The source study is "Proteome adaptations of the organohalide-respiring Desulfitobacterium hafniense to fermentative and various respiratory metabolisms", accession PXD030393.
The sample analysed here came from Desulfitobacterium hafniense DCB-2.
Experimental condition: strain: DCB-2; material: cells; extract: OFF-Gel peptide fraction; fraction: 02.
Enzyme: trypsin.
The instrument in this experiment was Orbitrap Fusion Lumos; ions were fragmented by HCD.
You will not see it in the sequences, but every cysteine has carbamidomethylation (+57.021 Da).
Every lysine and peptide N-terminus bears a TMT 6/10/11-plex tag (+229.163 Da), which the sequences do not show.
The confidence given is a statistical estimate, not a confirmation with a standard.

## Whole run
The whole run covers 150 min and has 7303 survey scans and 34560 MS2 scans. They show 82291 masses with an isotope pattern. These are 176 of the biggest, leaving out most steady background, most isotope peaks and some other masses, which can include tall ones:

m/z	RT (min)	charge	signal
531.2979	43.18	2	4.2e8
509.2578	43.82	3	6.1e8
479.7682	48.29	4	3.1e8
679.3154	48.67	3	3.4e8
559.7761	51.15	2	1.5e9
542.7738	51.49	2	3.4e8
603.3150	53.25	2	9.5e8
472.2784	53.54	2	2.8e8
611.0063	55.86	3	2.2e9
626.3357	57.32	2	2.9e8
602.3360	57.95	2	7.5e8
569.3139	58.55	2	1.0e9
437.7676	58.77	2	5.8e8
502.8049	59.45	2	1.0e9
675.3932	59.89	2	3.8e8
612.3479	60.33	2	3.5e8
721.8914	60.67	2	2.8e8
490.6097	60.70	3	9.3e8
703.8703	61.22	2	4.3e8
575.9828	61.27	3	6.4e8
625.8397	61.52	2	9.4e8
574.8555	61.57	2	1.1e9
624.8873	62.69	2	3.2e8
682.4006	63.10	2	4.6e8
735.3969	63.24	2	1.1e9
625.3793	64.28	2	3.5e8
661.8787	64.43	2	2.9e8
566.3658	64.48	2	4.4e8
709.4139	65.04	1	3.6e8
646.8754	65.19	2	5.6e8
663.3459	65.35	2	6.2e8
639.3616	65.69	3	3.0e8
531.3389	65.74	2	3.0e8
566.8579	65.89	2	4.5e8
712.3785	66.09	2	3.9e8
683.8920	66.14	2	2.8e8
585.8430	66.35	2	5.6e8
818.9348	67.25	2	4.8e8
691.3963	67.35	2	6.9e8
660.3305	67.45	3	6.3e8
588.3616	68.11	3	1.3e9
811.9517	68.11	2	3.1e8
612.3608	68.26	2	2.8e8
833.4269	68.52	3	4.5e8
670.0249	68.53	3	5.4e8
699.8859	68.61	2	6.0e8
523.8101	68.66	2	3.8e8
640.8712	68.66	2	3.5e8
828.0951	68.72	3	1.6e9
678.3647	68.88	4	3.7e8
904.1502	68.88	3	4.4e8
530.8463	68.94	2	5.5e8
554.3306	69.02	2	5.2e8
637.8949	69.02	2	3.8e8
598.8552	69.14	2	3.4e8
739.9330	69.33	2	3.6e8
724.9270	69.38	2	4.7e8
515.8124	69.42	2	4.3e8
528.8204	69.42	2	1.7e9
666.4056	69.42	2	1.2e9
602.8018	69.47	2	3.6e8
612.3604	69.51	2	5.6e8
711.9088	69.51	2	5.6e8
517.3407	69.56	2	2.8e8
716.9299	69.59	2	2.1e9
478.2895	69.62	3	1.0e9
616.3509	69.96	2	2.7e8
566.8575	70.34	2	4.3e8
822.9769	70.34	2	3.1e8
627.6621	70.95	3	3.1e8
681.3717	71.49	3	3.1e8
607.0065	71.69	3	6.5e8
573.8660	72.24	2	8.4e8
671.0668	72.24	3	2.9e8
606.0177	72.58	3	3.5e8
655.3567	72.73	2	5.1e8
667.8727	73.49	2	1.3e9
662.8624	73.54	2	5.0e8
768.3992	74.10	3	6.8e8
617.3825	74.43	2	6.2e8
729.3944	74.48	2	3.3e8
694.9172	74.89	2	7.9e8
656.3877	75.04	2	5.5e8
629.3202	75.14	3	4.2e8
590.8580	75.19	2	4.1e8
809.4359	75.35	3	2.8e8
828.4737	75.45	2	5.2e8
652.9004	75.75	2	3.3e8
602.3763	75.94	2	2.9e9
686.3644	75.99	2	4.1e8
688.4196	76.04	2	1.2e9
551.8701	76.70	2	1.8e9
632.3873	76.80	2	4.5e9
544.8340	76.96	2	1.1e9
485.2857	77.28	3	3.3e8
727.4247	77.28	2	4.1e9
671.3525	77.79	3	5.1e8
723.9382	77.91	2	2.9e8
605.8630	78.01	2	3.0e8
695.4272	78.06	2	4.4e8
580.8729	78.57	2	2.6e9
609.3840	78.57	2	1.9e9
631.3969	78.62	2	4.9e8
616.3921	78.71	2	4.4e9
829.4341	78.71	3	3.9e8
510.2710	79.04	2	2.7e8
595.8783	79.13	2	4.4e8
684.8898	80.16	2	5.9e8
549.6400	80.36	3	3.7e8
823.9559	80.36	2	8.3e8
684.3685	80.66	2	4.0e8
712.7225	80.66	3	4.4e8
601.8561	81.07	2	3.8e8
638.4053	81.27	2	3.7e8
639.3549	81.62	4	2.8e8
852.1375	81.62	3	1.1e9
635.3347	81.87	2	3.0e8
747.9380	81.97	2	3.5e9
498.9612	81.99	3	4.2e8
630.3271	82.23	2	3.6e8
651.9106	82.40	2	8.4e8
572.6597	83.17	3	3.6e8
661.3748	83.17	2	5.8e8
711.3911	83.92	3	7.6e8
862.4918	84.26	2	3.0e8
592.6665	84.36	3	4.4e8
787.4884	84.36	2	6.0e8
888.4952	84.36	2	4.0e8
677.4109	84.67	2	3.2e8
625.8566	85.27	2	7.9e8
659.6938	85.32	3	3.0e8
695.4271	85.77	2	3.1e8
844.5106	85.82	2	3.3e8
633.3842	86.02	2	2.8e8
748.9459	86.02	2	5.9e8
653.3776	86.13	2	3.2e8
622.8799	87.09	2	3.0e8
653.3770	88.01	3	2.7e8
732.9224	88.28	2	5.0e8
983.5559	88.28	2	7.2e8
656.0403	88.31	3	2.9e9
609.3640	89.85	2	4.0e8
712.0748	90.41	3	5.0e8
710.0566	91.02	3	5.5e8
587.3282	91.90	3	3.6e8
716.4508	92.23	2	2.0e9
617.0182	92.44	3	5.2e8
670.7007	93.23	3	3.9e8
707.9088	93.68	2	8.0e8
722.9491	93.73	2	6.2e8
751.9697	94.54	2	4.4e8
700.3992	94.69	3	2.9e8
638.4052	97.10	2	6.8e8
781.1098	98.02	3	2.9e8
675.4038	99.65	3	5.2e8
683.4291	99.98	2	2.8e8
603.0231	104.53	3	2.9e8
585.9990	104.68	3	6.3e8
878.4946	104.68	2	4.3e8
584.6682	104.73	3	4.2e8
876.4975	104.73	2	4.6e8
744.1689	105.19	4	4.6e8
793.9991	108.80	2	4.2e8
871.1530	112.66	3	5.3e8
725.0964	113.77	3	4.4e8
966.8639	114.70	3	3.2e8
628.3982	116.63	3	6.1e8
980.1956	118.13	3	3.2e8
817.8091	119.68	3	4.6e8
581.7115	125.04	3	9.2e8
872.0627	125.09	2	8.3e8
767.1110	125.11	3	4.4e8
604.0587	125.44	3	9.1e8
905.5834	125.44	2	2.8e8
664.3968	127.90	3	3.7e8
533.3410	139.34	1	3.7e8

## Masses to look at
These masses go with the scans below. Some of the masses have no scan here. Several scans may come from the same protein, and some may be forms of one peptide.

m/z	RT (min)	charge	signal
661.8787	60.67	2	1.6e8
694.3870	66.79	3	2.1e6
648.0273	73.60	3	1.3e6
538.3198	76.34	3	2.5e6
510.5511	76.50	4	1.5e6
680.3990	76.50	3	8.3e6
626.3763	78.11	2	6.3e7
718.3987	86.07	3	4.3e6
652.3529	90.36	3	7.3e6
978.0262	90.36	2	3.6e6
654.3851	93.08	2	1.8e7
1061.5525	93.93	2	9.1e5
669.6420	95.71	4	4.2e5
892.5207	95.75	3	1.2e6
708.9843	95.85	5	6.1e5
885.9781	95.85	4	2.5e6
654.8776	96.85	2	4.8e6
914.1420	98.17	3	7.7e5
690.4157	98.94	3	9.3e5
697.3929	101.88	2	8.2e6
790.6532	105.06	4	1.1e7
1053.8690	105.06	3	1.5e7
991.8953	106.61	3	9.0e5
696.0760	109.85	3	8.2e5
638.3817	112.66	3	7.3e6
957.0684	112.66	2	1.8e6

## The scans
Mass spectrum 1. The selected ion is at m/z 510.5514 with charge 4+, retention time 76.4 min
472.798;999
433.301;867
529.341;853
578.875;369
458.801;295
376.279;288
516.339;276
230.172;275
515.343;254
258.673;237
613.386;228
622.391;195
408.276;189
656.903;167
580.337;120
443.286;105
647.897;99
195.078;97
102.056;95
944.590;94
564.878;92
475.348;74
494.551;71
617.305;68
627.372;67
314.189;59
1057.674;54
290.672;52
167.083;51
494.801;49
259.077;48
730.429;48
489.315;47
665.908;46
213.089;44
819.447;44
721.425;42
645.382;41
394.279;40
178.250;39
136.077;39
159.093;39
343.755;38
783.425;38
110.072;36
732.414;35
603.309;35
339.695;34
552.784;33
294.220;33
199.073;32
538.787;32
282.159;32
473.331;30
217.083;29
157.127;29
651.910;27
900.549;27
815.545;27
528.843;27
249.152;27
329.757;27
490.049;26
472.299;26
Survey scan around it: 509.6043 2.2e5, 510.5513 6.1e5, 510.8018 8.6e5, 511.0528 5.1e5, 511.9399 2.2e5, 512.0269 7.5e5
Ion assignments: imm(E) 102.06, internal-SE-H2O 199.07, internal-SE 217.08, cleaved tag 230.17, y3-CH4SO^2 258.67, y3-NH3^2 282.16, y3^2 290.67, b1^2 294.22, b2^2 343.76, y1 376.28, b3^2 408.28, y2 433.30, b4^2 472.80, parent-CH4SO^4 494.55, parent-CH4SO^4 13C 494.80, y3-CH4SO 516.34, b5^2 529.34, b6^2 578.88, y3 580.34, b7-H2O^2 613.39, b7^2 622.39, y4-CH4SO 645.38, b8-H2O^2 656.90, b8^2 665.91, b9-H2O^2 721.43, b9^2 730.43, y5-CH4SO 732.41, b3 815.55, y6-CH4SO 819.45, b4 944.59, b5 1057.67
Best match: KVEELVSSEM[+15.9949]GK - firm

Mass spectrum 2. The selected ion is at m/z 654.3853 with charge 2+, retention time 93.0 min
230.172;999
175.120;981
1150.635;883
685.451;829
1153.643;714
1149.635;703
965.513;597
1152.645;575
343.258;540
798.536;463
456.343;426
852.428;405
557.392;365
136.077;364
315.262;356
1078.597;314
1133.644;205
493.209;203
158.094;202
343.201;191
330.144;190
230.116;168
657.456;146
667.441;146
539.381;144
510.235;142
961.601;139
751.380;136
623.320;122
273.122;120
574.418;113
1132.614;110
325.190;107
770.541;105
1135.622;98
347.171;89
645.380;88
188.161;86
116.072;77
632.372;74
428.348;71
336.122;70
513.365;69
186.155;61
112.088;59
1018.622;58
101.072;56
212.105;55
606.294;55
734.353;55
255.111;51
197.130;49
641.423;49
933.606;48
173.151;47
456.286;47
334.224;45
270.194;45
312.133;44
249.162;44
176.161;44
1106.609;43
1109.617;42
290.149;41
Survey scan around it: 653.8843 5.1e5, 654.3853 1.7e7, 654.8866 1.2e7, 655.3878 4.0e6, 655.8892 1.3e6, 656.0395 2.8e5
Ion assignments: imm(Q) 101.07, imm(R-NH3) 112.09, imm(Y) 136.08, y1-NH3 158.09, y1 175.12, internal-TQ-H2O 212.11, internal-TQ 230.12, cleaved tag 230.17, y2-NH3 273.12, y2 290.15, a1 315.26, internal-LTQ-H2O 325.19, y3-NH3 330.14, internal-YGD 336.12, internal-LTQ 343.20, b1 343.26, y3 347.17, a2 428.35, internal-LTQL 456.29, b2 456.34, y4-NH3 493.21, y4 510.24, b3-H2O 539.38, b3 557.39, y5-NH3 606.29, y5 623.32, parent-H2O^2 645.38, a4 657.46, b4-H2O 667.44, b4 685.45, y6-NH3 734.35, y6 751.38, a5 770.54, b5 798.54, y7 852.43, a6 933.61, b6 961.60, y8 965.51, b7 1018.62, b8 1133.64
Best match: LLTQLYGDR - fair; or LITQLYGDR - speculative

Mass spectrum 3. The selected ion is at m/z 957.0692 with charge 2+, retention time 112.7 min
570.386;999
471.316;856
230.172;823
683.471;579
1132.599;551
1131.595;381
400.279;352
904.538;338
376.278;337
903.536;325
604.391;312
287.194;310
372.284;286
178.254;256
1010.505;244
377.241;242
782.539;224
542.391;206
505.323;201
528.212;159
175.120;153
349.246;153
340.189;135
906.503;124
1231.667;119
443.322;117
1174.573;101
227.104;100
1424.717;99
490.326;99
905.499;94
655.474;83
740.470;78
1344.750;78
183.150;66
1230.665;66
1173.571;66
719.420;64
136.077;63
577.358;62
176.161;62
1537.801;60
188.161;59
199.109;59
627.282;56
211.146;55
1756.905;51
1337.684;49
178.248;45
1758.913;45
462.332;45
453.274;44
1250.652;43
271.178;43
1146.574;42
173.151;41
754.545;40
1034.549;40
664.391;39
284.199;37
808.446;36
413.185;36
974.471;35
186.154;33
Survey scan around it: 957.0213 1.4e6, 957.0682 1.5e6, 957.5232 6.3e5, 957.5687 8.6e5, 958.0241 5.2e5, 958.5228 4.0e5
Ion assignments: internal-PE-CO 199.11, internal-PE 227.10, cleaved tag 230.17, internal-IAV 284.20, b1 287.19, a2 372.28, y1 376.28, b2 400.28, internal-PEW 413.19, a3 443.32, b3 471.32, y2 505.32, internal-PEWD 528.21, a4 542.39, b4 570.39, y3 604.39, internal-PEWDV 627.28, a5 655.47, b5 683.47, y4 719.42, a6 754.55, b6 782.54, y5 905.50, y6 1034.55, y7 1131.60, y8 1230.67
Best match: GIAVIVPEWDVEK - firm
Likely interfering peptide: FLSSGSSDYPIELLR (2+), giving y1 175.12, b2 490.33, b3 577.36, b4 664.39, y6 740.47, b6 808.45, y7 903.54, b8 1010.51, b9 1173.57

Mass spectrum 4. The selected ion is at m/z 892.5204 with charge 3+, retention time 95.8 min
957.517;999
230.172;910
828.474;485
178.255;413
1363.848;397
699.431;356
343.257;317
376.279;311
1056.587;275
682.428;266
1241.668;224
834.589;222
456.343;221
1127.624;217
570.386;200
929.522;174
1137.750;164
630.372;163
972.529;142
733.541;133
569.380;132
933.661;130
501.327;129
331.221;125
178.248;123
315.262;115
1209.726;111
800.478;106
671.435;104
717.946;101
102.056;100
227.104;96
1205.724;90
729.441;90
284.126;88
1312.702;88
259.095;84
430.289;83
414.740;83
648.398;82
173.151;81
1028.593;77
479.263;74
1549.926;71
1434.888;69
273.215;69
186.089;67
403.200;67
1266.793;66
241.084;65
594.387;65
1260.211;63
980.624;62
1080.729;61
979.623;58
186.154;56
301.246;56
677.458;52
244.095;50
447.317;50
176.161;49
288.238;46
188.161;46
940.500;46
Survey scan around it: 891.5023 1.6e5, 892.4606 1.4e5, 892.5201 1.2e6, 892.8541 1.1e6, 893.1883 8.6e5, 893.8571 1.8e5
Ion assignments: imm(E) 102.06, internal-AN 186.09, internal-PE 227.10, cleaved tag 230.17, internal-EE-H2O 241.08, internal-NE 244.10, internal-EE 259.10, internal-PEG 284.13, a1 315.26, b1 343.26, y1 376.28, b2 456.34, y6^2 569.38, b3 570.39, a4 671.44, y8^2 682.43, b4 699.43, y9^2 717.95, y2 733.54, a5 800.48, b5 828.47, y3 834.59, a6 929.52, y4 933.66, b6-NH3 940.50, b6 957.52, a7 1028.59, b7 1056.59, y5 1080.73, b8 1127.62, y6 1137.75, b9 1241.67, y7 1266.79, b10 1312.70, y8 1363.85, y9 1434.89
Best match: LLNEEEVANAPEGFVTKK - firm

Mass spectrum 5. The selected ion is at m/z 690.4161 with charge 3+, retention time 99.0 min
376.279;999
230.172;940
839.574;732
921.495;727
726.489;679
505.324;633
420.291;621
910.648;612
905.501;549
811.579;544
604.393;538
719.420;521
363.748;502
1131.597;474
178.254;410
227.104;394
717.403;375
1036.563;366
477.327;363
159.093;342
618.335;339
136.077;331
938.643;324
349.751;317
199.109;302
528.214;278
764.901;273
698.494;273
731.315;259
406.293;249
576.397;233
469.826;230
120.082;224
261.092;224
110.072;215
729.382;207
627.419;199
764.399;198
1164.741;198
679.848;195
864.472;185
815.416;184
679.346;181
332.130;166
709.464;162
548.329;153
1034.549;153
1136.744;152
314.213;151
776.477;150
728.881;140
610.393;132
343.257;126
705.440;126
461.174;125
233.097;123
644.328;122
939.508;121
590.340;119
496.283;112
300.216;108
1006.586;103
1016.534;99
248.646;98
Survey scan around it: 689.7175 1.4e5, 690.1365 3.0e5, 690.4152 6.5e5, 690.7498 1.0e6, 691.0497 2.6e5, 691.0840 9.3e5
Relative to scan 3, the neutral mass is about 156.10 Da heavier. The peaks in common include scan 3's y1, y2, y3, y4, y5, y6 and y7. Moved by the same mass: that scan's b3 to 627.42 (b4 here), b4 to 726.49 (b5 here), b5 to 839.57 (b6 here), b6 to 938.64 (b7 here).
Ion assignments: imm(W) 159.09, internal-PE-CO 199.11, internal-PE 227.10, cleaved tag 230.17, b4^2 314.21, b5^2 363.75, y1 376.28, b6^2 420.29, b7^2 469.83, y2 505.32, internal-PEWD 528.21, y3 604.39, b4-NH3 610.39, b4 627.42, a5 698.49, b5-NH3 709.46, y4 719.42, b5 726.49, a6 811.58, b6 839.57, y5 905.50, a7 910.65, b7 938.64, y6-H2O 1016.53, y6 1034.55, y7 1131.60, a9 1136.74, b9 1164.74
Best match: RGIAVIVPEWDVEK - firm

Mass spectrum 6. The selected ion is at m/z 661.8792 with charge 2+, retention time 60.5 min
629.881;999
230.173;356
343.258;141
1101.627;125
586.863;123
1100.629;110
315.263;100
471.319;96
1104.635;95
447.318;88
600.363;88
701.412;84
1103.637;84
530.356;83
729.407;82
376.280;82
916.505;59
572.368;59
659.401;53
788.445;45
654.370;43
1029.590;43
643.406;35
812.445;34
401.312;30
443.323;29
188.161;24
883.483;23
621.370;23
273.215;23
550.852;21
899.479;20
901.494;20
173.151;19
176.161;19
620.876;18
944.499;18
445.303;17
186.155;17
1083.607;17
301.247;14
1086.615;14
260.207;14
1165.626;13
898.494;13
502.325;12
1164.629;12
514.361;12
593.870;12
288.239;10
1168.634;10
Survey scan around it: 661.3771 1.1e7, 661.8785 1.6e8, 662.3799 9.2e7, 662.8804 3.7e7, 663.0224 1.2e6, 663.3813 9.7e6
Ion assignments: cleaved tag 230.17, a1 315.26, b1 343.26, y1 376.28, a2 443.32, y2 447.32, b2 471.32, y3-CH4SO 530.36, a3 572.37, b3 600.36, parent-CH4SO^2 629.88, y4-CH4SO 659.40, a4 701.41, b4 729.41, y5-CH4SO 788.45, b5-CH4SO 812.45, b6-CH4SO 883.48, y6-CH4SO 916.51
Best match: LQEEM[+15.9949]AK - firm

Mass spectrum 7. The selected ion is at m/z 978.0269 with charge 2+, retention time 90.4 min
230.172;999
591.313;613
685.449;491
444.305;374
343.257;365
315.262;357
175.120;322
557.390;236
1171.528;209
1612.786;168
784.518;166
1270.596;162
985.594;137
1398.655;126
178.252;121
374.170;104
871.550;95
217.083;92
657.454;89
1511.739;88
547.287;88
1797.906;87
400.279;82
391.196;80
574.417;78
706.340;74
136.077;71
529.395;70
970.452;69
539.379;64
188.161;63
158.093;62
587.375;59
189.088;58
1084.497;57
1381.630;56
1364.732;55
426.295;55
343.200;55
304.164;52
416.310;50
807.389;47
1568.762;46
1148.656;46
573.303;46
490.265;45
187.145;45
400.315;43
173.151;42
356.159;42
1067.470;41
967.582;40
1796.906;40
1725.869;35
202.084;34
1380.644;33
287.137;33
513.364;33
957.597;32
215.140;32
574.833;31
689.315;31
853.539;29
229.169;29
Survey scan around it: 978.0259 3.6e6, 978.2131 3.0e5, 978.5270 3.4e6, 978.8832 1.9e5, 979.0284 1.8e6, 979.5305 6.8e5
Ion assignments: imm(Y) 136.08, y1-NH3 158.09, y1 175.12, internal-TL-CO 187.15, internal-TD-CO 189.09, internal-SN 202.08, internal-TL 215.14, internal-TD 217.08, cleaved tag 230.17, y2-NH3 287.14, y2 304.16, a1 315.26, internal-TLQ 343.20, b1 343.26, y3-NH3 374.17, y3 391.20, a2 416.31, b2-H2O 426.30, b2 444.31, y4 490.27, a3 529.40, b3-H2O 539.38, b3 557.39, y5-H2O 573.30, y5 591.31, a4 657.45, b4 685.45, y6-NH3 689.32, y6 706.34, b5 784.52, y7 807.39, b6-H2O 853.54, b6 871.55, a7 957.60, b7-H2O 967.58, y8 970.45, b7 985.59, y9-NH3 1067.47, y9 1084.50, b8 1148.66, y10 1171.53, y11 1270.60, b10 1364.73, y12-H2O 1380.64, y12-NH3 1381.63, y12 1398.66, y13 1511.74, y14 1612.79
Best match: ITLQVSNYTDTVSER - firm

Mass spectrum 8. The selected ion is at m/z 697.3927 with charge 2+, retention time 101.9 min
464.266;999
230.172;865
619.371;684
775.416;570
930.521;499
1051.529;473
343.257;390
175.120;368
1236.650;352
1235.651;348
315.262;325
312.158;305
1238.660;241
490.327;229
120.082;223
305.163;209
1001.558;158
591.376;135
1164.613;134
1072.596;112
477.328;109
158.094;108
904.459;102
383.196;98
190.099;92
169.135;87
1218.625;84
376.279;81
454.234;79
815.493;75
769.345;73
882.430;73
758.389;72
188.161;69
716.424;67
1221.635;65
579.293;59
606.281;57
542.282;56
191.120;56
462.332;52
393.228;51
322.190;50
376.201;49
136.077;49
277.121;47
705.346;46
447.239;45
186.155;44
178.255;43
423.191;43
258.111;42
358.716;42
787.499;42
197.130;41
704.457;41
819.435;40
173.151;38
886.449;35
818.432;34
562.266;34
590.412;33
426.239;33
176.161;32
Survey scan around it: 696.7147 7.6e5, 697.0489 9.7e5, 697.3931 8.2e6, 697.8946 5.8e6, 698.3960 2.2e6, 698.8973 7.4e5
Ion assignments: imm(F) 120.08, y1-NH3 158.09, internal-PV-CO 169.14, y1 175.12, internal-PV 197.13, cleaved tag 230.17, internal-DAA 258.11, internal-FE 277.12, y2-NH3 305.16, internal-PVD 312.16, a1 315.26, y2 322.19, b1 343.26, y3-NH3 376.20, internal-PVDA 383.20, y3 393.23, y4-NH3 447.24, internal-PVDAA 454.23, a2 462.33, y4 464.27, b2 490.33, y5-NH3 562.27, y5 579.29, a3 591.38, b3 619.37, b4 716.42, y7-NH3 758.39, y7 775.42, a5 787.50, b5 815.49, y8-H2O 886.45, y8 904.46, b6 930.52, b7 1001.56, y9 1051.53, b8 1072.60
Best match: IFEPVDAAFR - firm

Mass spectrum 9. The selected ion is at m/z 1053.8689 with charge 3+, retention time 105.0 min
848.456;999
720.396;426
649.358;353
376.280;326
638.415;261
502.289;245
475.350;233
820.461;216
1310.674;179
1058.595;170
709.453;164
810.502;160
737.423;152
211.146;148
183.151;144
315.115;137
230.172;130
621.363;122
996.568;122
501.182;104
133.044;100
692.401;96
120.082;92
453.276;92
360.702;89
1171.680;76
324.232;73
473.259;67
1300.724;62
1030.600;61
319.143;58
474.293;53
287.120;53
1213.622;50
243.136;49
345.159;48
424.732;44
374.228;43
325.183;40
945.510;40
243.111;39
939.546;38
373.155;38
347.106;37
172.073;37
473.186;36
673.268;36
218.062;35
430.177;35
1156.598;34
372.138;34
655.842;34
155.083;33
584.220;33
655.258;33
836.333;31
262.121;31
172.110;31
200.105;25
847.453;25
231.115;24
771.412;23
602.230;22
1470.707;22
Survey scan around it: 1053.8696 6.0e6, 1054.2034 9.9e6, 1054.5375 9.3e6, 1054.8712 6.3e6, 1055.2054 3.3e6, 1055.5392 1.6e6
Ion assignments: imm(F) 120.08, imm(C(cam)) 133.04, internal-PG 155.08, internal-NG 172.07, internal-AQ-CO 172.11, internal-PL-CO 183.15, internal-AQ 200.11, internal-PL 211.15, internal-GC 218.06, cleaved tag 230.17, internal-NGA 243.11, internal-LE 243.14, internal-FN 262.12, internal-CPG 315.12, internal-FNG 319.14, internal-PLL 324.23, internal-CGE 347.11, internal-PGCG 372.14, b2 374.23, y1 376.28, internal-PLLE 453.28, a3 474.29, y2 475.35, internal-PGCGE 501.18, b3 502.29, internal-PGCGET 602.23, a4 621.36, y3 638.42, b4 649.36, y10^2 655.84, a5 692.40, y4 709.45, b5 720.40, y5 810.50, a6 820.46, b6 848.46, y6 939.55, b7 945.51, y7 996.57, a8 1030.60, b8 1058.60, y8 1156.60, b9 1171.68, y9 1213.62, b10 1300.72, y10 1310.67, y11 1470.71
Best match: GSQFAQPLLEFNGACPGCGETAYVK - firm

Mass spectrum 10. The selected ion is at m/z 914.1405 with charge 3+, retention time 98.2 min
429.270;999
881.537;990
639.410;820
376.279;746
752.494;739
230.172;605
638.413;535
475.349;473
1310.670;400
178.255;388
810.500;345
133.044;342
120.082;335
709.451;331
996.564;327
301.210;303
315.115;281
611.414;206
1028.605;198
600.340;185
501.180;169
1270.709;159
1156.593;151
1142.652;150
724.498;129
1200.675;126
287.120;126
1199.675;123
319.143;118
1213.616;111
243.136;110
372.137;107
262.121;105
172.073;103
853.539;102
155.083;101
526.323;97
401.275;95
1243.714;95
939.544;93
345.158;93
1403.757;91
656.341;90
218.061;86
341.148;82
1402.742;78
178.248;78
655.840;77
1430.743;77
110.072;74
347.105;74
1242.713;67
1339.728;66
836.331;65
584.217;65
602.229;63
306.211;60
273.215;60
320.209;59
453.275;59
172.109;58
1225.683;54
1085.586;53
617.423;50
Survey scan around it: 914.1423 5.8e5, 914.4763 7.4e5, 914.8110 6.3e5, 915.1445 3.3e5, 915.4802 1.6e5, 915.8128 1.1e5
Compared with scan 9, this peptide measures about 419.19 Da lighter. Shared peaks include that scan's y4, y5, y6, y7, y8, y9, y10 and y10^2. Shifted by that mass: scan 9's b5 to 301.21 (b1 here), b6 to 429.27 (b2 here), b7 to 526.32 (b3 here), b8 to 639.41 (b4 here), b9 to 752.49 (b5 here).
Ion assignments: imm(F) 120.08, imm(C(cam)) 133.04, internal-PG 155.08, internal-NG 172.07, internal-GC 218.06, cleaved tag 230.17, internal-LE 243.14, internal-FN 262.12, a1 273.22, b1 301.21, internal-CPG 315.12, internal-FNG 319.14, internal-CGE 347.11, internal-PGCG 372.14, y1 376.28, a2 401.28, b2 429.27, internal-PLLE 453.28, y2 475.35, internal-PGCGE 501.18, b3 526.32, internal-PLLEF 600.34, internal-PGCGET 602.23, a4 611.41, y3 638.41, b4 639.41, y10^2 655.84, y10^2 13C 656.34, y4 709.45, a5 724.50, b5 752.49, y5 810.50, a6 853.54, b6 881.54, y6 939.54, y7 996.56, b7 1028.61, b8 1142.65, y8 1156.59, b9 1199.68, b9 13C 1200.68, y9 1213.62, a10 1242.71, a10 13C 1243.71, b10 1270.71, y10 1310.67, a11 1402.74, b11 1430.74
Best match: AQPLLEFNGACPGCGETAYVK - firm

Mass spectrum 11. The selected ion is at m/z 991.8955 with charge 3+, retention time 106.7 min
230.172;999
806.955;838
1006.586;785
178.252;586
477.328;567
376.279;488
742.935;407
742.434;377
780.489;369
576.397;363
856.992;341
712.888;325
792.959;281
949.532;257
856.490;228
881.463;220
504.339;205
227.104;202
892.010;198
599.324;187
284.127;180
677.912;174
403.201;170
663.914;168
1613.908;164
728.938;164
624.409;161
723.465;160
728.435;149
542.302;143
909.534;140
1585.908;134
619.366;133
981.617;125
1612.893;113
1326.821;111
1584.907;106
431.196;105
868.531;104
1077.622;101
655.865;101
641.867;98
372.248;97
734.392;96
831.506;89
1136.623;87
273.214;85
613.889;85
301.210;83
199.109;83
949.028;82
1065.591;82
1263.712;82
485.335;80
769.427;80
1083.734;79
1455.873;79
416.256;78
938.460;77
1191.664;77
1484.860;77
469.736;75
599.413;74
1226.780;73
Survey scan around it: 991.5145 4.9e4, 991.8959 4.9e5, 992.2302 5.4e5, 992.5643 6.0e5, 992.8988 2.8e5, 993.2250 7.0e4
Ion assignments: internal-PE-CO 199.11, internal-PE 227.10, cleaved tag 230.17, a1 273.21, internal-PEG 284.13, b1 301.21, b2 372.25, y1 376.28, internal-PEGF 431.20, y2 477.33, b3 485.34, y3 576.40, b4-NH3 624.41, b10^2 677.91, y4 723.47, b11^2 742.43, b11^2 13C 742.94, y5 780.49, b12^2 806.96, b13^2 856.49, b13^2 13C 856.99, b6-NH3 868.53, b14^2 892.01, y6 909.53, b15^2 949.03, b7-NH3 981.62, y7 1006.59, y8 1077.62, y9 1191.66, a12 1584.91, a12 13C 1585.91, b12 1612.89, b12 13C 1613.91
Best match: AAIRPFLLNEEEVANAPEGFVTK - firm

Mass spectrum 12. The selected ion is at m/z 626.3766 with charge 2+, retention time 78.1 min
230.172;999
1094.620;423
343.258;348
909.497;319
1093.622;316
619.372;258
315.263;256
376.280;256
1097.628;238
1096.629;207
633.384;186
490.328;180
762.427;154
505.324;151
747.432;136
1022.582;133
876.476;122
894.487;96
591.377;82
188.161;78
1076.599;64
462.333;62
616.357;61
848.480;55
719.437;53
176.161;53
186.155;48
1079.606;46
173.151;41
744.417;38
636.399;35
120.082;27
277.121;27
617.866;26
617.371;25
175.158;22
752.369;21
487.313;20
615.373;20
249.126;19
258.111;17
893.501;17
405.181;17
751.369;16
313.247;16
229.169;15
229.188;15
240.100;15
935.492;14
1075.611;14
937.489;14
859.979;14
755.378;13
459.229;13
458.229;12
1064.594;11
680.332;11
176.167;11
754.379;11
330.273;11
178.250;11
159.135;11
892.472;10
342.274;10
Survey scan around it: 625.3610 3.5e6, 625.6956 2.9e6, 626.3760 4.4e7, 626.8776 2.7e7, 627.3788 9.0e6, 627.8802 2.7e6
Ion assignments: imm(F) 120.08, cleaved tag 230.17, internal-EGA-H2O 240.10, internal-FE-CO 249.13, internal-EGA 258.11, internal-FE 277.12, a1 315.26, b1 343.26, y1 376.28, internal-FEGA 405.18, a2 462.33, y2-H2O 487.31, b2 490.33, y2 505.32, a3 591.38, y4-H2O 615.37, y4-NH3 616.36, parent-H2O^2 617.37, parent-NH3^2 617.87, b3 619.37, y4 633.38, a5 719.44, y5-H2O 744.42, b5 747.43, y5 762.43, a6 848.48, b6 876.48, y6-NH3 892.47, y6 909.50
Best match: LFEGAEK - good

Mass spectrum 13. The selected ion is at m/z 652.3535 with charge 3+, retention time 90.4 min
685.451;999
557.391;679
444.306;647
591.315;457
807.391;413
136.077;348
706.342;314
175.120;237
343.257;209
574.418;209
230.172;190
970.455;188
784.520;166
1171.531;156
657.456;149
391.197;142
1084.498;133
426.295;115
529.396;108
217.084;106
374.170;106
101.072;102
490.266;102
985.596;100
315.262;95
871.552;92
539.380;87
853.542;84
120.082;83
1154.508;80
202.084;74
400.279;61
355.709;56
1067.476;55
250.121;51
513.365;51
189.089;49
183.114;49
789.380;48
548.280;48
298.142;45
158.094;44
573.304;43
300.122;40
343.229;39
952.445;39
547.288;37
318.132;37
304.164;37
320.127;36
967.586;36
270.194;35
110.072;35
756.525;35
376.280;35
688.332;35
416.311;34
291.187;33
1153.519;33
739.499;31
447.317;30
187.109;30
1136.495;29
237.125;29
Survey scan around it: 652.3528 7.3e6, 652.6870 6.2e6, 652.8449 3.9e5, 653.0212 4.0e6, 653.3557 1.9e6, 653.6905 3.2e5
The same neutral mass as scan 7, at another charge and at about the same time. The peaks in common include that scan's y3, y4, y5, y6, y7, y8, y9 and y10.
Ion assignments: imm(Q) 101.07, imm(Y) 136.08, y1-NH3 158.09, y1 175.12, internal-VS 187.11, internal-TD-CO 189.09, internal-SN 202.08, internal-TD 217.08, cleaved tag 230.17, y4-NH3^2 237.13, internal-TDT-H2O 300.12, y2 304.16, a1 315.26, internal-TDT 318.13, b1 343.26, y3-NH3 374.17, y3 391.20, a2 416.31, b2-H2O 426.30, b2 444.31, y4 490.27, a3 529.40, b3-H2O 539.38, b3 557.39, y5-H2O 573.30, y5 591.32, a4 657.46, b4 685.45, y6-H2O 688.33, y6 706.34, a5 756.53, b5 784.52, y7-H2O 789.38, y7 807.39, b6-H2O 853.54, b6 871.55, y8-H2O 952.45, b7-H2O 967.59, y8 970.46, b7 985.60, y9-NH3 1067.48, y9 1084.50, y10-H2O 1153.52, y10-NH3 1154.51, y10 1171.53
Best match: ITLQVSNYTDTVSER - firm

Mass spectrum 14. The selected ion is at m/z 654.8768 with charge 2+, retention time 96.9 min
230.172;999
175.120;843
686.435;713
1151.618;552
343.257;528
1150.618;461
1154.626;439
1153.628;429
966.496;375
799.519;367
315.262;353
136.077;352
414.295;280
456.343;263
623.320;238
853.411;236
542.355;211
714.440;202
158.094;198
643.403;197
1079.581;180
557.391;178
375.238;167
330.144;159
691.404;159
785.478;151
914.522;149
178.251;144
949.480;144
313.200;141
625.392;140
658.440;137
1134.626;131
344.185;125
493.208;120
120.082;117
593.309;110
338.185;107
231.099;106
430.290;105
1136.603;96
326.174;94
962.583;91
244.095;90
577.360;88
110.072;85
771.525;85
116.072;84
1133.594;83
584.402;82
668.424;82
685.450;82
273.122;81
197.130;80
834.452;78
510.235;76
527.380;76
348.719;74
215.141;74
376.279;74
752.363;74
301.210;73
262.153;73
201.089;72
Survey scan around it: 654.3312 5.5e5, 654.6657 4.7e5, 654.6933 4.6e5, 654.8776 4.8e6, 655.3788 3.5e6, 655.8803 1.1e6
Ion assignments: imm(Y) 136.08, y1-NH3 158.09, y1 175.12, internal-LT-H2O 197.13, internal-LT 215.14, cleaved tag 230.17, internal-TQ[+0.9840] 231.10, y2-NH3 273.12, a1 315.26, internal-LTQ[+0.9840]-H2O 326.17, y3-NH3 330.14, b1 343.26, internal-LTQ[+0.9840] 344.19, b2 456.34, y4-NH3 493.21, y4 510.24, b3 557.39, y5 623.32, a4 658.44, b4-H2O 668.42, b4 686.44, y6 752.36, a5 771.53, b5 799.52, y7 853.41, b6 962.58, y8 966.50, b8 1134.63
Best match: LLTQ[+0.9840]LYGDR - fair; or LITQ[+0.9840]LYGDR - speculative

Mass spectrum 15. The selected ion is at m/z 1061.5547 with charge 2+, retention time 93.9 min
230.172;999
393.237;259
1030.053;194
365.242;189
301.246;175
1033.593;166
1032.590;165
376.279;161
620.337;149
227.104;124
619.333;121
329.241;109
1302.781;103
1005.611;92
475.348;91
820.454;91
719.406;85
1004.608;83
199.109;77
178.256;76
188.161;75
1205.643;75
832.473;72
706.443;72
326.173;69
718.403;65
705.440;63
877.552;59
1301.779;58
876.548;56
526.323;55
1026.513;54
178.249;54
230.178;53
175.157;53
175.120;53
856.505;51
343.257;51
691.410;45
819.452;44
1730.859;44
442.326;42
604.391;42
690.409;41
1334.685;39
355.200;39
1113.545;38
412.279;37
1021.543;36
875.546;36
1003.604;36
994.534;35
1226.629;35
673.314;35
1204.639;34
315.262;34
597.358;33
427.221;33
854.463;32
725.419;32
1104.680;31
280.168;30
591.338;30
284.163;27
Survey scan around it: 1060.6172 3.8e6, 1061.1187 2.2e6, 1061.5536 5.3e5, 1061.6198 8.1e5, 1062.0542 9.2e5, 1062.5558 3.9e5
Ion assignments: y1 175.12, cleaved tag 230.17, a1 301.25, b1 329.24, b2-CH4SO 412.28, b3-CH4SO 526.32, b4-CH4SO 597.36, b5-CH4SO 725.42, y8 832.47, b6-CH4SO 854.46, b8-CH4SO 1026.51, y10 1032.59, y10 13C 1033.59, b9-CH4SO 1113.55, y12 1204.64, b10-CH4SO 1226.63
Best match: VM[+15.9949]NAQEGDSLPVSAFVGR - fair

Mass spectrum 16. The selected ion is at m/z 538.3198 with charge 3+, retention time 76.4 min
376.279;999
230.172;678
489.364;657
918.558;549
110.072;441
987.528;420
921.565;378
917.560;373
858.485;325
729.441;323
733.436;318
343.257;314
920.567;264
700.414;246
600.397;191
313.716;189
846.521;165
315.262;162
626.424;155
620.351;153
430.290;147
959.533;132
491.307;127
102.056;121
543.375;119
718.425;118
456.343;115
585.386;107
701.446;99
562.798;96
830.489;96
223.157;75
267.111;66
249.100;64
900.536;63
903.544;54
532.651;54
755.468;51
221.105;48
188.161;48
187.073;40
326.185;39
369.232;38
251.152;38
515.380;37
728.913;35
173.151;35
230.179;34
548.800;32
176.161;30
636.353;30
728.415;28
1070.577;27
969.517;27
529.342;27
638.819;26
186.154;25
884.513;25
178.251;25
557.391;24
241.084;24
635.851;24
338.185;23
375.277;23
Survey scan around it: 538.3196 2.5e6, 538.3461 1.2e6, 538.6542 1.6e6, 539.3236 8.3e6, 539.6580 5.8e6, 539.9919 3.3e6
Ion assignments: imm(E) 102.06, imm(H) 110.07, internal-GE 187.07, internal-HI-CO 223.16, cleaved tag 230.17, internal-EH-H2O 249.10, internal-HI 251.15, internal-EH 267.11, y3^2 313.72, a1 315.26, b1 343.26, y4-H2O^2 369.23, y1 376.28, b2 430.29, y2 489.36, a3 515.38, b3 543.38, b8^2 562.80, b4 600.40, y3 626.42, y9^2 635.85, y9^2 13C 636.35, a5 701.45, b5 729.44, y4 755.47, a6 830.49, b6 858.49, y5 884.51, a7 959.53, b7-H2O 969.52, b7 987.53, y7 1070.58
Best match: LSLGEEEHIK - firm

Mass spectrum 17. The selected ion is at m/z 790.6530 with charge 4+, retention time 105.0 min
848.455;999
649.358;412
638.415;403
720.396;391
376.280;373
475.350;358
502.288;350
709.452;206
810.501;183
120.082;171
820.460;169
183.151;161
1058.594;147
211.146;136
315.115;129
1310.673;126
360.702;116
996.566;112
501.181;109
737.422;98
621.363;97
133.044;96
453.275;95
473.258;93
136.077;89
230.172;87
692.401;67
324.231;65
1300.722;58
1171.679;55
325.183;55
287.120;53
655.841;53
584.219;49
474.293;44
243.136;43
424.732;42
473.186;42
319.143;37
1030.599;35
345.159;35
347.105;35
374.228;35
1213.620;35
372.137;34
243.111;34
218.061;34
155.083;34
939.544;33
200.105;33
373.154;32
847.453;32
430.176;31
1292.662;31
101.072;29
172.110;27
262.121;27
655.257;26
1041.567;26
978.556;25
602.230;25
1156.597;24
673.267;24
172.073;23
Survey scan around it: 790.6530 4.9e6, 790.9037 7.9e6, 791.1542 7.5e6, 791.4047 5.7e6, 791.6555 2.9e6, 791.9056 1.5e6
Same neutral mass as scan 9, in a different charge state and at about the same time. Recurring here: scan 9's y4, y5, y6, y7, y8, y9, y10 and y10^2.
Ion assignments: imm(Q) 101.07, imm(F) 120.08, imm(C(cam)) 133.04, imm(Y) 136.08, internal-PG 155.08, internal-NG 172.07, internal-AQ-CO 172.11, internal-PL-CO 183.15, internal-AQ 200.11, internal-PL 211.15, internal-GC 218.06, cleaved tag 230.17, internal-NGA 243.11, internal-LE 243.14, internal-FN 262.12, internal-CPG 315.12, internal-FNG 319.14, internal-PLL 324.23, internal-CGE 347.11, internal-PGCG 372.14, b2 374.23, y1 376.28, internal-PLLE 453.28, a3 474.29, y2 475.35, internal-PGCGE 501.18, b3 502.29, internal-PGCGET 602.23, a4 621.36, y3 638.42, b4 649.36, y10^2 655.84, a5 692.40, y4 709.45, b5 720.40, y5 810.50, a6 820.46, b6 848.46, y6 939.54, y7-H2O 978.56, y7 996.57, a8 1030.60, b8-NH3 1041.57, b8 1058.59, y8 1156.60, b9 1171.68, y9 1213.62, y10-H2O 1292.66, b10 1300.72, y10 1310.67
Best match: GSQFAQPLLEFNGACPGCGETAYVK - firm

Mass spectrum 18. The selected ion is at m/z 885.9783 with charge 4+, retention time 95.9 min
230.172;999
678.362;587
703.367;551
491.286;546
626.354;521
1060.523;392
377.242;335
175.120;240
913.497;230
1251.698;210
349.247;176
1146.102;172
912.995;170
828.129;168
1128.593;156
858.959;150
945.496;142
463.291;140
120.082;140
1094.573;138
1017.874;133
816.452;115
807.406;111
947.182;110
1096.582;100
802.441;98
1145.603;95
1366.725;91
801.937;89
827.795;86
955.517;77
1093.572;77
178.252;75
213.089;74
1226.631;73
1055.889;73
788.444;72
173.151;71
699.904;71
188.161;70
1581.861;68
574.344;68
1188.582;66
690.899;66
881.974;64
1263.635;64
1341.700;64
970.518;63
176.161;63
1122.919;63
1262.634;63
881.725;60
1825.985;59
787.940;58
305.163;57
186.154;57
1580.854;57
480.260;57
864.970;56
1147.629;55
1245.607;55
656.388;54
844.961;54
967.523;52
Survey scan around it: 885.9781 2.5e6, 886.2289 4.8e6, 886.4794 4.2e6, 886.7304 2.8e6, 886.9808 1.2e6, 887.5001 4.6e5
Ion assignments: imm(F) 120.08, y1 175.12, internal-PD 213.09, cleaved tag 230.17, y2-NH3 305.16, a1 349.25, b1 377.24, a2 463.29, y4 480.26, b2 491.29, internal-SKE 574.34, y9^2 626.35, y6 678.36, b4 703.37, b10^2 801.94, b10^2 13C 802.44, y7 807.41, b5 816.45, y18^3 827.80, y18^3 13C 828.13, b11^2 858.96, parent-NH3^4 881.73, parent-NH3^4 13C 881.97, y14^2 913.00, y14^2 13C 913.50, b6 945.50, b7 1060.52, b24^3 1122.92, b16^2 1145.60, b16^2 13C 1146.10, b8 1188.58, b9 1245.61, y9 1251.70, y10 1366.73, y12 1580.85, y12 13C 1581.86
Best match: FNPDLEDQGKNPFTLDSKEPTASFR - firm

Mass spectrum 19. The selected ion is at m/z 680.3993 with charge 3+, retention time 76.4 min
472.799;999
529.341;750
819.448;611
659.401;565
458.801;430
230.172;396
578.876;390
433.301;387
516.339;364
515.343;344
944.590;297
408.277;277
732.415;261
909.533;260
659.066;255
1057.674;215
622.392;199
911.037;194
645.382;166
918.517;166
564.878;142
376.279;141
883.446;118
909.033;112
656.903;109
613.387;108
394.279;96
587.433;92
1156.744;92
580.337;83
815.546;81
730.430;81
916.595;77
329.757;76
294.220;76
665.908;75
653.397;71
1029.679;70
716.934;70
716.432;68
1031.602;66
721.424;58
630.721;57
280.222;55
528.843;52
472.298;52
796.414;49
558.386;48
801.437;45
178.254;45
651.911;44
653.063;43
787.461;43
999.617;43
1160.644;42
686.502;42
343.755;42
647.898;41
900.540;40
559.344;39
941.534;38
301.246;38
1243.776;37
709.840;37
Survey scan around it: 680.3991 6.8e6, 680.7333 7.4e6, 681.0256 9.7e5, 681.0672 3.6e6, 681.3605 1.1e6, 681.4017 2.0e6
Same neutral mass as scan 1, in a different charge state and at about the same time. Recurring here: that scan's b5^2, b6^2, b7^2, b8^2, b9^2, y1, y2 and y3.
Ion assignments: cleaved tag 230.17, b1^2 294.22, b2^2 343.76, y1 376.28, b3^2 408.28, y2 433.30, b4^2 472.80, y3-CH4SO 516.34, b5^2 529.34, b6^2 578.88, y3 580.34, b1 587.43, b7-H2O^2 613.39, b7^2 622.39, y4-CH4SO 645.38, b8-H2O^2 656.90, parent-CH4SO^3 659.07, parent-CH4SO^3 13C 659.40, b8^2 665.91, b2 686.50, b9-H2O^2 721.42, b9^2 730.43, y5-CH4SO 732.42, y5 796.41, b3 815.55, y6-CH4SO 819.45, y6 883.45, a4 916.60, y7-CH4SO 918.52, b4 944.59, a5 1029.68, y8-CH4SO 1031.60, b5 1057.67, b6 1156.74, y9-CH4SO 1160.64, b7 1243.78
Best match: KVEELVSSEM[+15.9949]GK - firm

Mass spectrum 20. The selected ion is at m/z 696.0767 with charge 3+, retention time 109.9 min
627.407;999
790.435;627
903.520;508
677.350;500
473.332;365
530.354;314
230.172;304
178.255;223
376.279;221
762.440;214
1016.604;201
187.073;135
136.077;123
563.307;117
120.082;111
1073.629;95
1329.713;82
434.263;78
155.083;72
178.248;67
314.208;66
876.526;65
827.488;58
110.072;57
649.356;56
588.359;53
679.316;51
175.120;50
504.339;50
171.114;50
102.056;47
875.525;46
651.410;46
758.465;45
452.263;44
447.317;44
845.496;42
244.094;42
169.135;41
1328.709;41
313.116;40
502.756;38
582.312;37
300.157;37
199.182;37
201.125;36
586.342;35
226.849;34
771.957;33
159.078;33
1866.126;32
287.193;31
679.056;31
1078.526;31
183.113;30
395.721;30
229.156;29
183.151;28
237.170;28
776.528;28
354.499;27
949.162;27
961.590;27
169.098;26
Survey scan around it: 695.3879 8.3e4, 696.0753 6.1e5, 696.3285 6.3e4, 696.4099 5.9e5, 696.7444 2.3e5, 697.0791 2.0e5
Ion assignments: imm(E) 102.06, imm(F) 120.08, internal-PG 155.08, internal-GE-CO 159.08, internal-IG 171.11, internal-SL-H2O 183.11, internal-GE 187.07, internal-SL 201.13, cleaved tag 230.17, y2^2 237.17, internal-EN 244.09, b1 287.19, internal-IGE 300.16, y4^2 314.21, y1 376.28, b2 434.26, y2 473.33, y3 530.35, b3 563.31, y4 627.41, a4 649.36, b4 677.35, a5 762.44, b5 790.44, a6 875.53, b6 903.52, b7 1016.60, b8 1073.63, b11-H2O 1328.71
Best match: GFENLIIGEGSLPGPK - firm

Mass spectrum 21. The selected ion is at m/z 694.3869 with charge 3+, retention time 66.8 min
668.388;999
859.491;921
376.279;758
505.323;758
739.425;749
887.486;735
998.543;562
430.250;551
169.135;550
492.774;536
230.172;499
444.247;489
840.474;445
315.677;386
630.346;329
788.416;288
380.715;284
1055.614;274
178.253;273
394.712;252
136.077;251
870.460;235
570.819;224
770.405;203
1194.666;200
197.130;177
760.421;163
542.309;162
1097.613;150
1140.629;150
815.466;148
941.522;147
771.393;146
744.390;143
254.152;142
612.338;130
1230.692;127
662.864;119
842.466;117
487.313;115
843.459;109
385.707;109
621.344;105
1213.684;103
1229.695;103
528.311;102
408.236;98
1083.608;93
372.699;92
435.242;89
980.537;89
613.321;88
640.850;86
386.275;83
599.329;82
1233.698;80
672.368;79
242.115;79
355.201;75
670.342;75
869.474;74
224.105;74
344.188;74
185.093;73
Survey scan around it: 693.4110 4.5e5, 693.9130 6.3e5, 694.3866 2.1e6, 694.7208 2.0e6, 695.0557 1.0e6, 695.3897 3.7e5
Ion assignments: imm(Y) 136.08, internal-VP-CO 169.14, internal-VP 197.13, cleaved tag 230.17, internal-PVG 254.15, b3^2 315.68, b4^2 344.19, internal-GTVP 355.20, y1 376.28, b5-H2O^2 385.71, b1 386.28, b5^2 394.71, b6-H2O^2 435.24, b6^2 444.25, y2-H2O 487.31, b7^2 492.77, y2 505.32, b8^2 542.31, b9^2 570.82, b3-H2O 612.34, b3-NH3 613.32, b10^2 621.34, b3 630.35, b11-H2O^2 662.86, y3 668.39, b4-NH3 670.34, y4 739.43, a5 760.42, b5-H2O 770.41, b5-NH3 771.39, b5 788.42, y5 840.47, a6 859.49, b6-H2O 869.47, b6-NH3 870.46, b6 887.49, y6 941.52, y7-H2O 980.54, y7 998.54, a8 1055.61, b8 1083.61, y8 1097.61, b9 1140.63, y9 1194.67
Best match: REDGTVPVGTTAYEK - firm

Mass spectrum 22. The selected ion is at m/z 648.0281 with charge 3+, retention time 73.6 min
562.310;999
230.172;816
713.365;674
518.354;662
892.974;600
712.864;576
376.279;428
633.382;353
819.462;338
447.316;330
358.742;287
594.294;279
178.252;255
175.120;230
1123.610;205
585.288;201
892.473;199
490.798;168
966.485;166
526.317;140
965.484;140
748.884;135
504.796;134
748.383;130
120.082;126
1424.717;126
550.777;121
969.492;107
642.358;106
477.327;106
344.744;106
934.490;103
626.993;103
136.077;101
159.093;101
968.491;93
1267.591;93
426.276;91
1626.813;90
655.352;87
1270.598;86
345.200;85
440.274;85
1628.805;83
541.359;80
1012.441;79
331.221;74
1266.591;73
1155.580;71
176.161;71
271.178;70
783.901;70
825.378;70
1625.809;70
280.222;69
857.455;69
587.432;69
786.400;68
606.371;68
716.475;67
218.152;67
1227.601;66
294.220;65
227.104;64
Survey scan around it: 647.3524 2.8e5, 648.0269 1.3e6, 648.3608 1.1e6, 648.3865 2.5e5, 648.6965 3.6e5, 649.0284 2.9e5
Ion assignments: imm(Y) 136.08, imm(W) 159.09, cleaved tag 230.17, b1^2 294.22, b2^2 358.74, y1 376.28, b3^2 440.27, y2 447.32, b4^2 504.80, y3 518.35, b5^2 562.31, b1 587.43, y4 633.38, parent-NH3^3 642.36, b6^2 655.35, b7^2 712.86, b7^2 13C 713.37, b2 716.48, b8^2 748.38, b8^2 13C 748.88, b9^2 783.90, y5 819.46, y6 934.49, b5 1123.61, b7 1424.72
Best match: KEYEDWDAAK - firm

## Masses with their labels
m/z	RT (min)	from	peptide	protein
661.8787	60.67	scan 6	LQEEM[+15.9949]AK	Nucleoid-associated protein Dhaf_0051 (B8FY15)
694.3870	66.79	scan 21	REDGTVPVGTTAYEK	Pyruvate:ferredoxin oxidoreductase (B8FY18)
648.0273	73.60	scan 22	KEYEDWDAAK	Hydrogenase expression/formation protein HypD (B8FQW4)
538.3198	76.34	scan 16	LSLGEEEHIK	Radical SAM domain protein (B8FTU4)
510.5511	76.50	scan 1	KVEELVSSEM[+15.9949]GK	Nucleoid-associated protein Dhaf_0051 (B8FY15)
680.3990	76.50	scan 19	KVEELVSSEM[+15.9949]GK	Nucleoid-associated protein Dhaf_0051 (B8FY15)
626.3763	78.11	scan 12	LFEGAEK	Pyruvate:ferredoxin oxidoreductase (B8FY18)
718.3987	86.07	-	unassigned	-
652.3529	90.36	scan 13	ITLQVSNYTDTVSER	Radical SAM domain protein (B8FTU4)
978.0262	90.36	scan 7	ITLQVSNYTDTVSER	Radical SAM domain protein (B8FTU4)
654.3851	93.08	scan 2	LLTQLYGDR (I or L uncertain)	Pyruvate:ferredoxin oxidoreductase (B8FY18)
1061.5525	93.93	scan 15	VM[+15.9949]NAQEGDSLPVSAFVGR (uncertain)	Pyruvate:ferredoxin oxidoreductase (B8FY18), if the peptide is right
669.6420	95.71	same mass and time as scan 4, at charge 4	LLNEEEVANAPEGFVTKK	Pyruvate:ferredoxin oxidoreductase (B8FY18)
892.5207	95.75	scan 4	LLNEEEVANAPEGFVTKK	Pyruvate:ferredoxin oxidoreductase (B8FY18)
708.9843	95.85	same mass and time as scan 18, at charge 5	FNPDLEDQGKNPFTLDSKEPTASFR	Pyruvate:ferredoxin oxidoreductase (B8FY18)
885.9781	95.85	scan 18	FNPDLEDQGKNPFTLDSKEPTASFR	Pyruvate:ferredoxin oxidoreductase (B8FY18)
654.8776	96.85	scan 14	LLTQ[+0.9840]LYGDR (I or L uncertain)	Pyruvate:ferredoxin oxidoreductase (B8FY18)
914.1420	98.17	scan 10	AQPLLEFNGACPGCGETAYVK	Pyruvate:ferredoxin oxidoreductase (B8FY18)
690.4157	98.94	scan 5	RGIAVIVPEWDVEK	Pyruvate:ferredoxin oxidoreductase (B8FY18)
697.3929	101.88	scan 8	IFEPVDAAFR	Hydrogenase expression/formation protein HypD (B8FQW4)
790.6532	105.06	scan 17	GSQFAQPLLEFNGACPGCGETAYVK	Pyruvate:ferredoxin oxidoreductase (B8FY18)
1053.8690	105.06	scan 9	GSQFAQPLLEFNGACPGCGETAYVK	Pyruvate:ferredoxin oxidoreductase (B8FY18)
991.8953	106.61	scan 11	AAIRPFLLNEEEVANAPEGFVTK	Pyruvate:ferredoxin oxidoreductase (B8FY18)
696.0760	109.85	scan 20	GFENLIIGEGSLPGPK	DUF362 domain-containing protein (B8FY96)
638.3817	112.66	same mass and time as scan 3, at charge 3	GIAVIVPEWDVEK	Pyruvate:ferredoxin oxidoreductase (B8FY18)
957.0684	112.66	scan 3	GIAVIVPEWDVEK	Pyruvate:ferredoxin oxidoreductase (B8FY18)

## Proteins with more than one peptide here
- Scans 1, 6 and 19: 2 peptides of Nucleoid-associated protein Dhaf_0051 (Dhaf_0051, B8FY15). These scans cover residues 21-27 and 88-99 of its 110 residues.
- Scans 2, 3, 4, 5, 9, 10, 11, 12, 14, 17, 18 and 21: 10 peptides of Pyruvate:ferredoxin oxidoreductase (Dhaf_0054, B8FY18). These scans cover residues 662-690, 704-727, 800-833, 1105-1129 and 1152-1158 of its 1176 residues. Scan 15 may belong here too.
- Scans 7, 13 and 16: 2 peptides of Radical SAM domain protein (Dhaf_4178, B8FTU4). These scans cover residues 295-309 and 387-396 of its 440 residues.
- Scans 8 and 22: 2 peptides of Hydrogenase expression/formation protein HypD (Dhaf_3634, B8FQW4). These scans cover residues 269-278 and 292-301 of its 367 residues.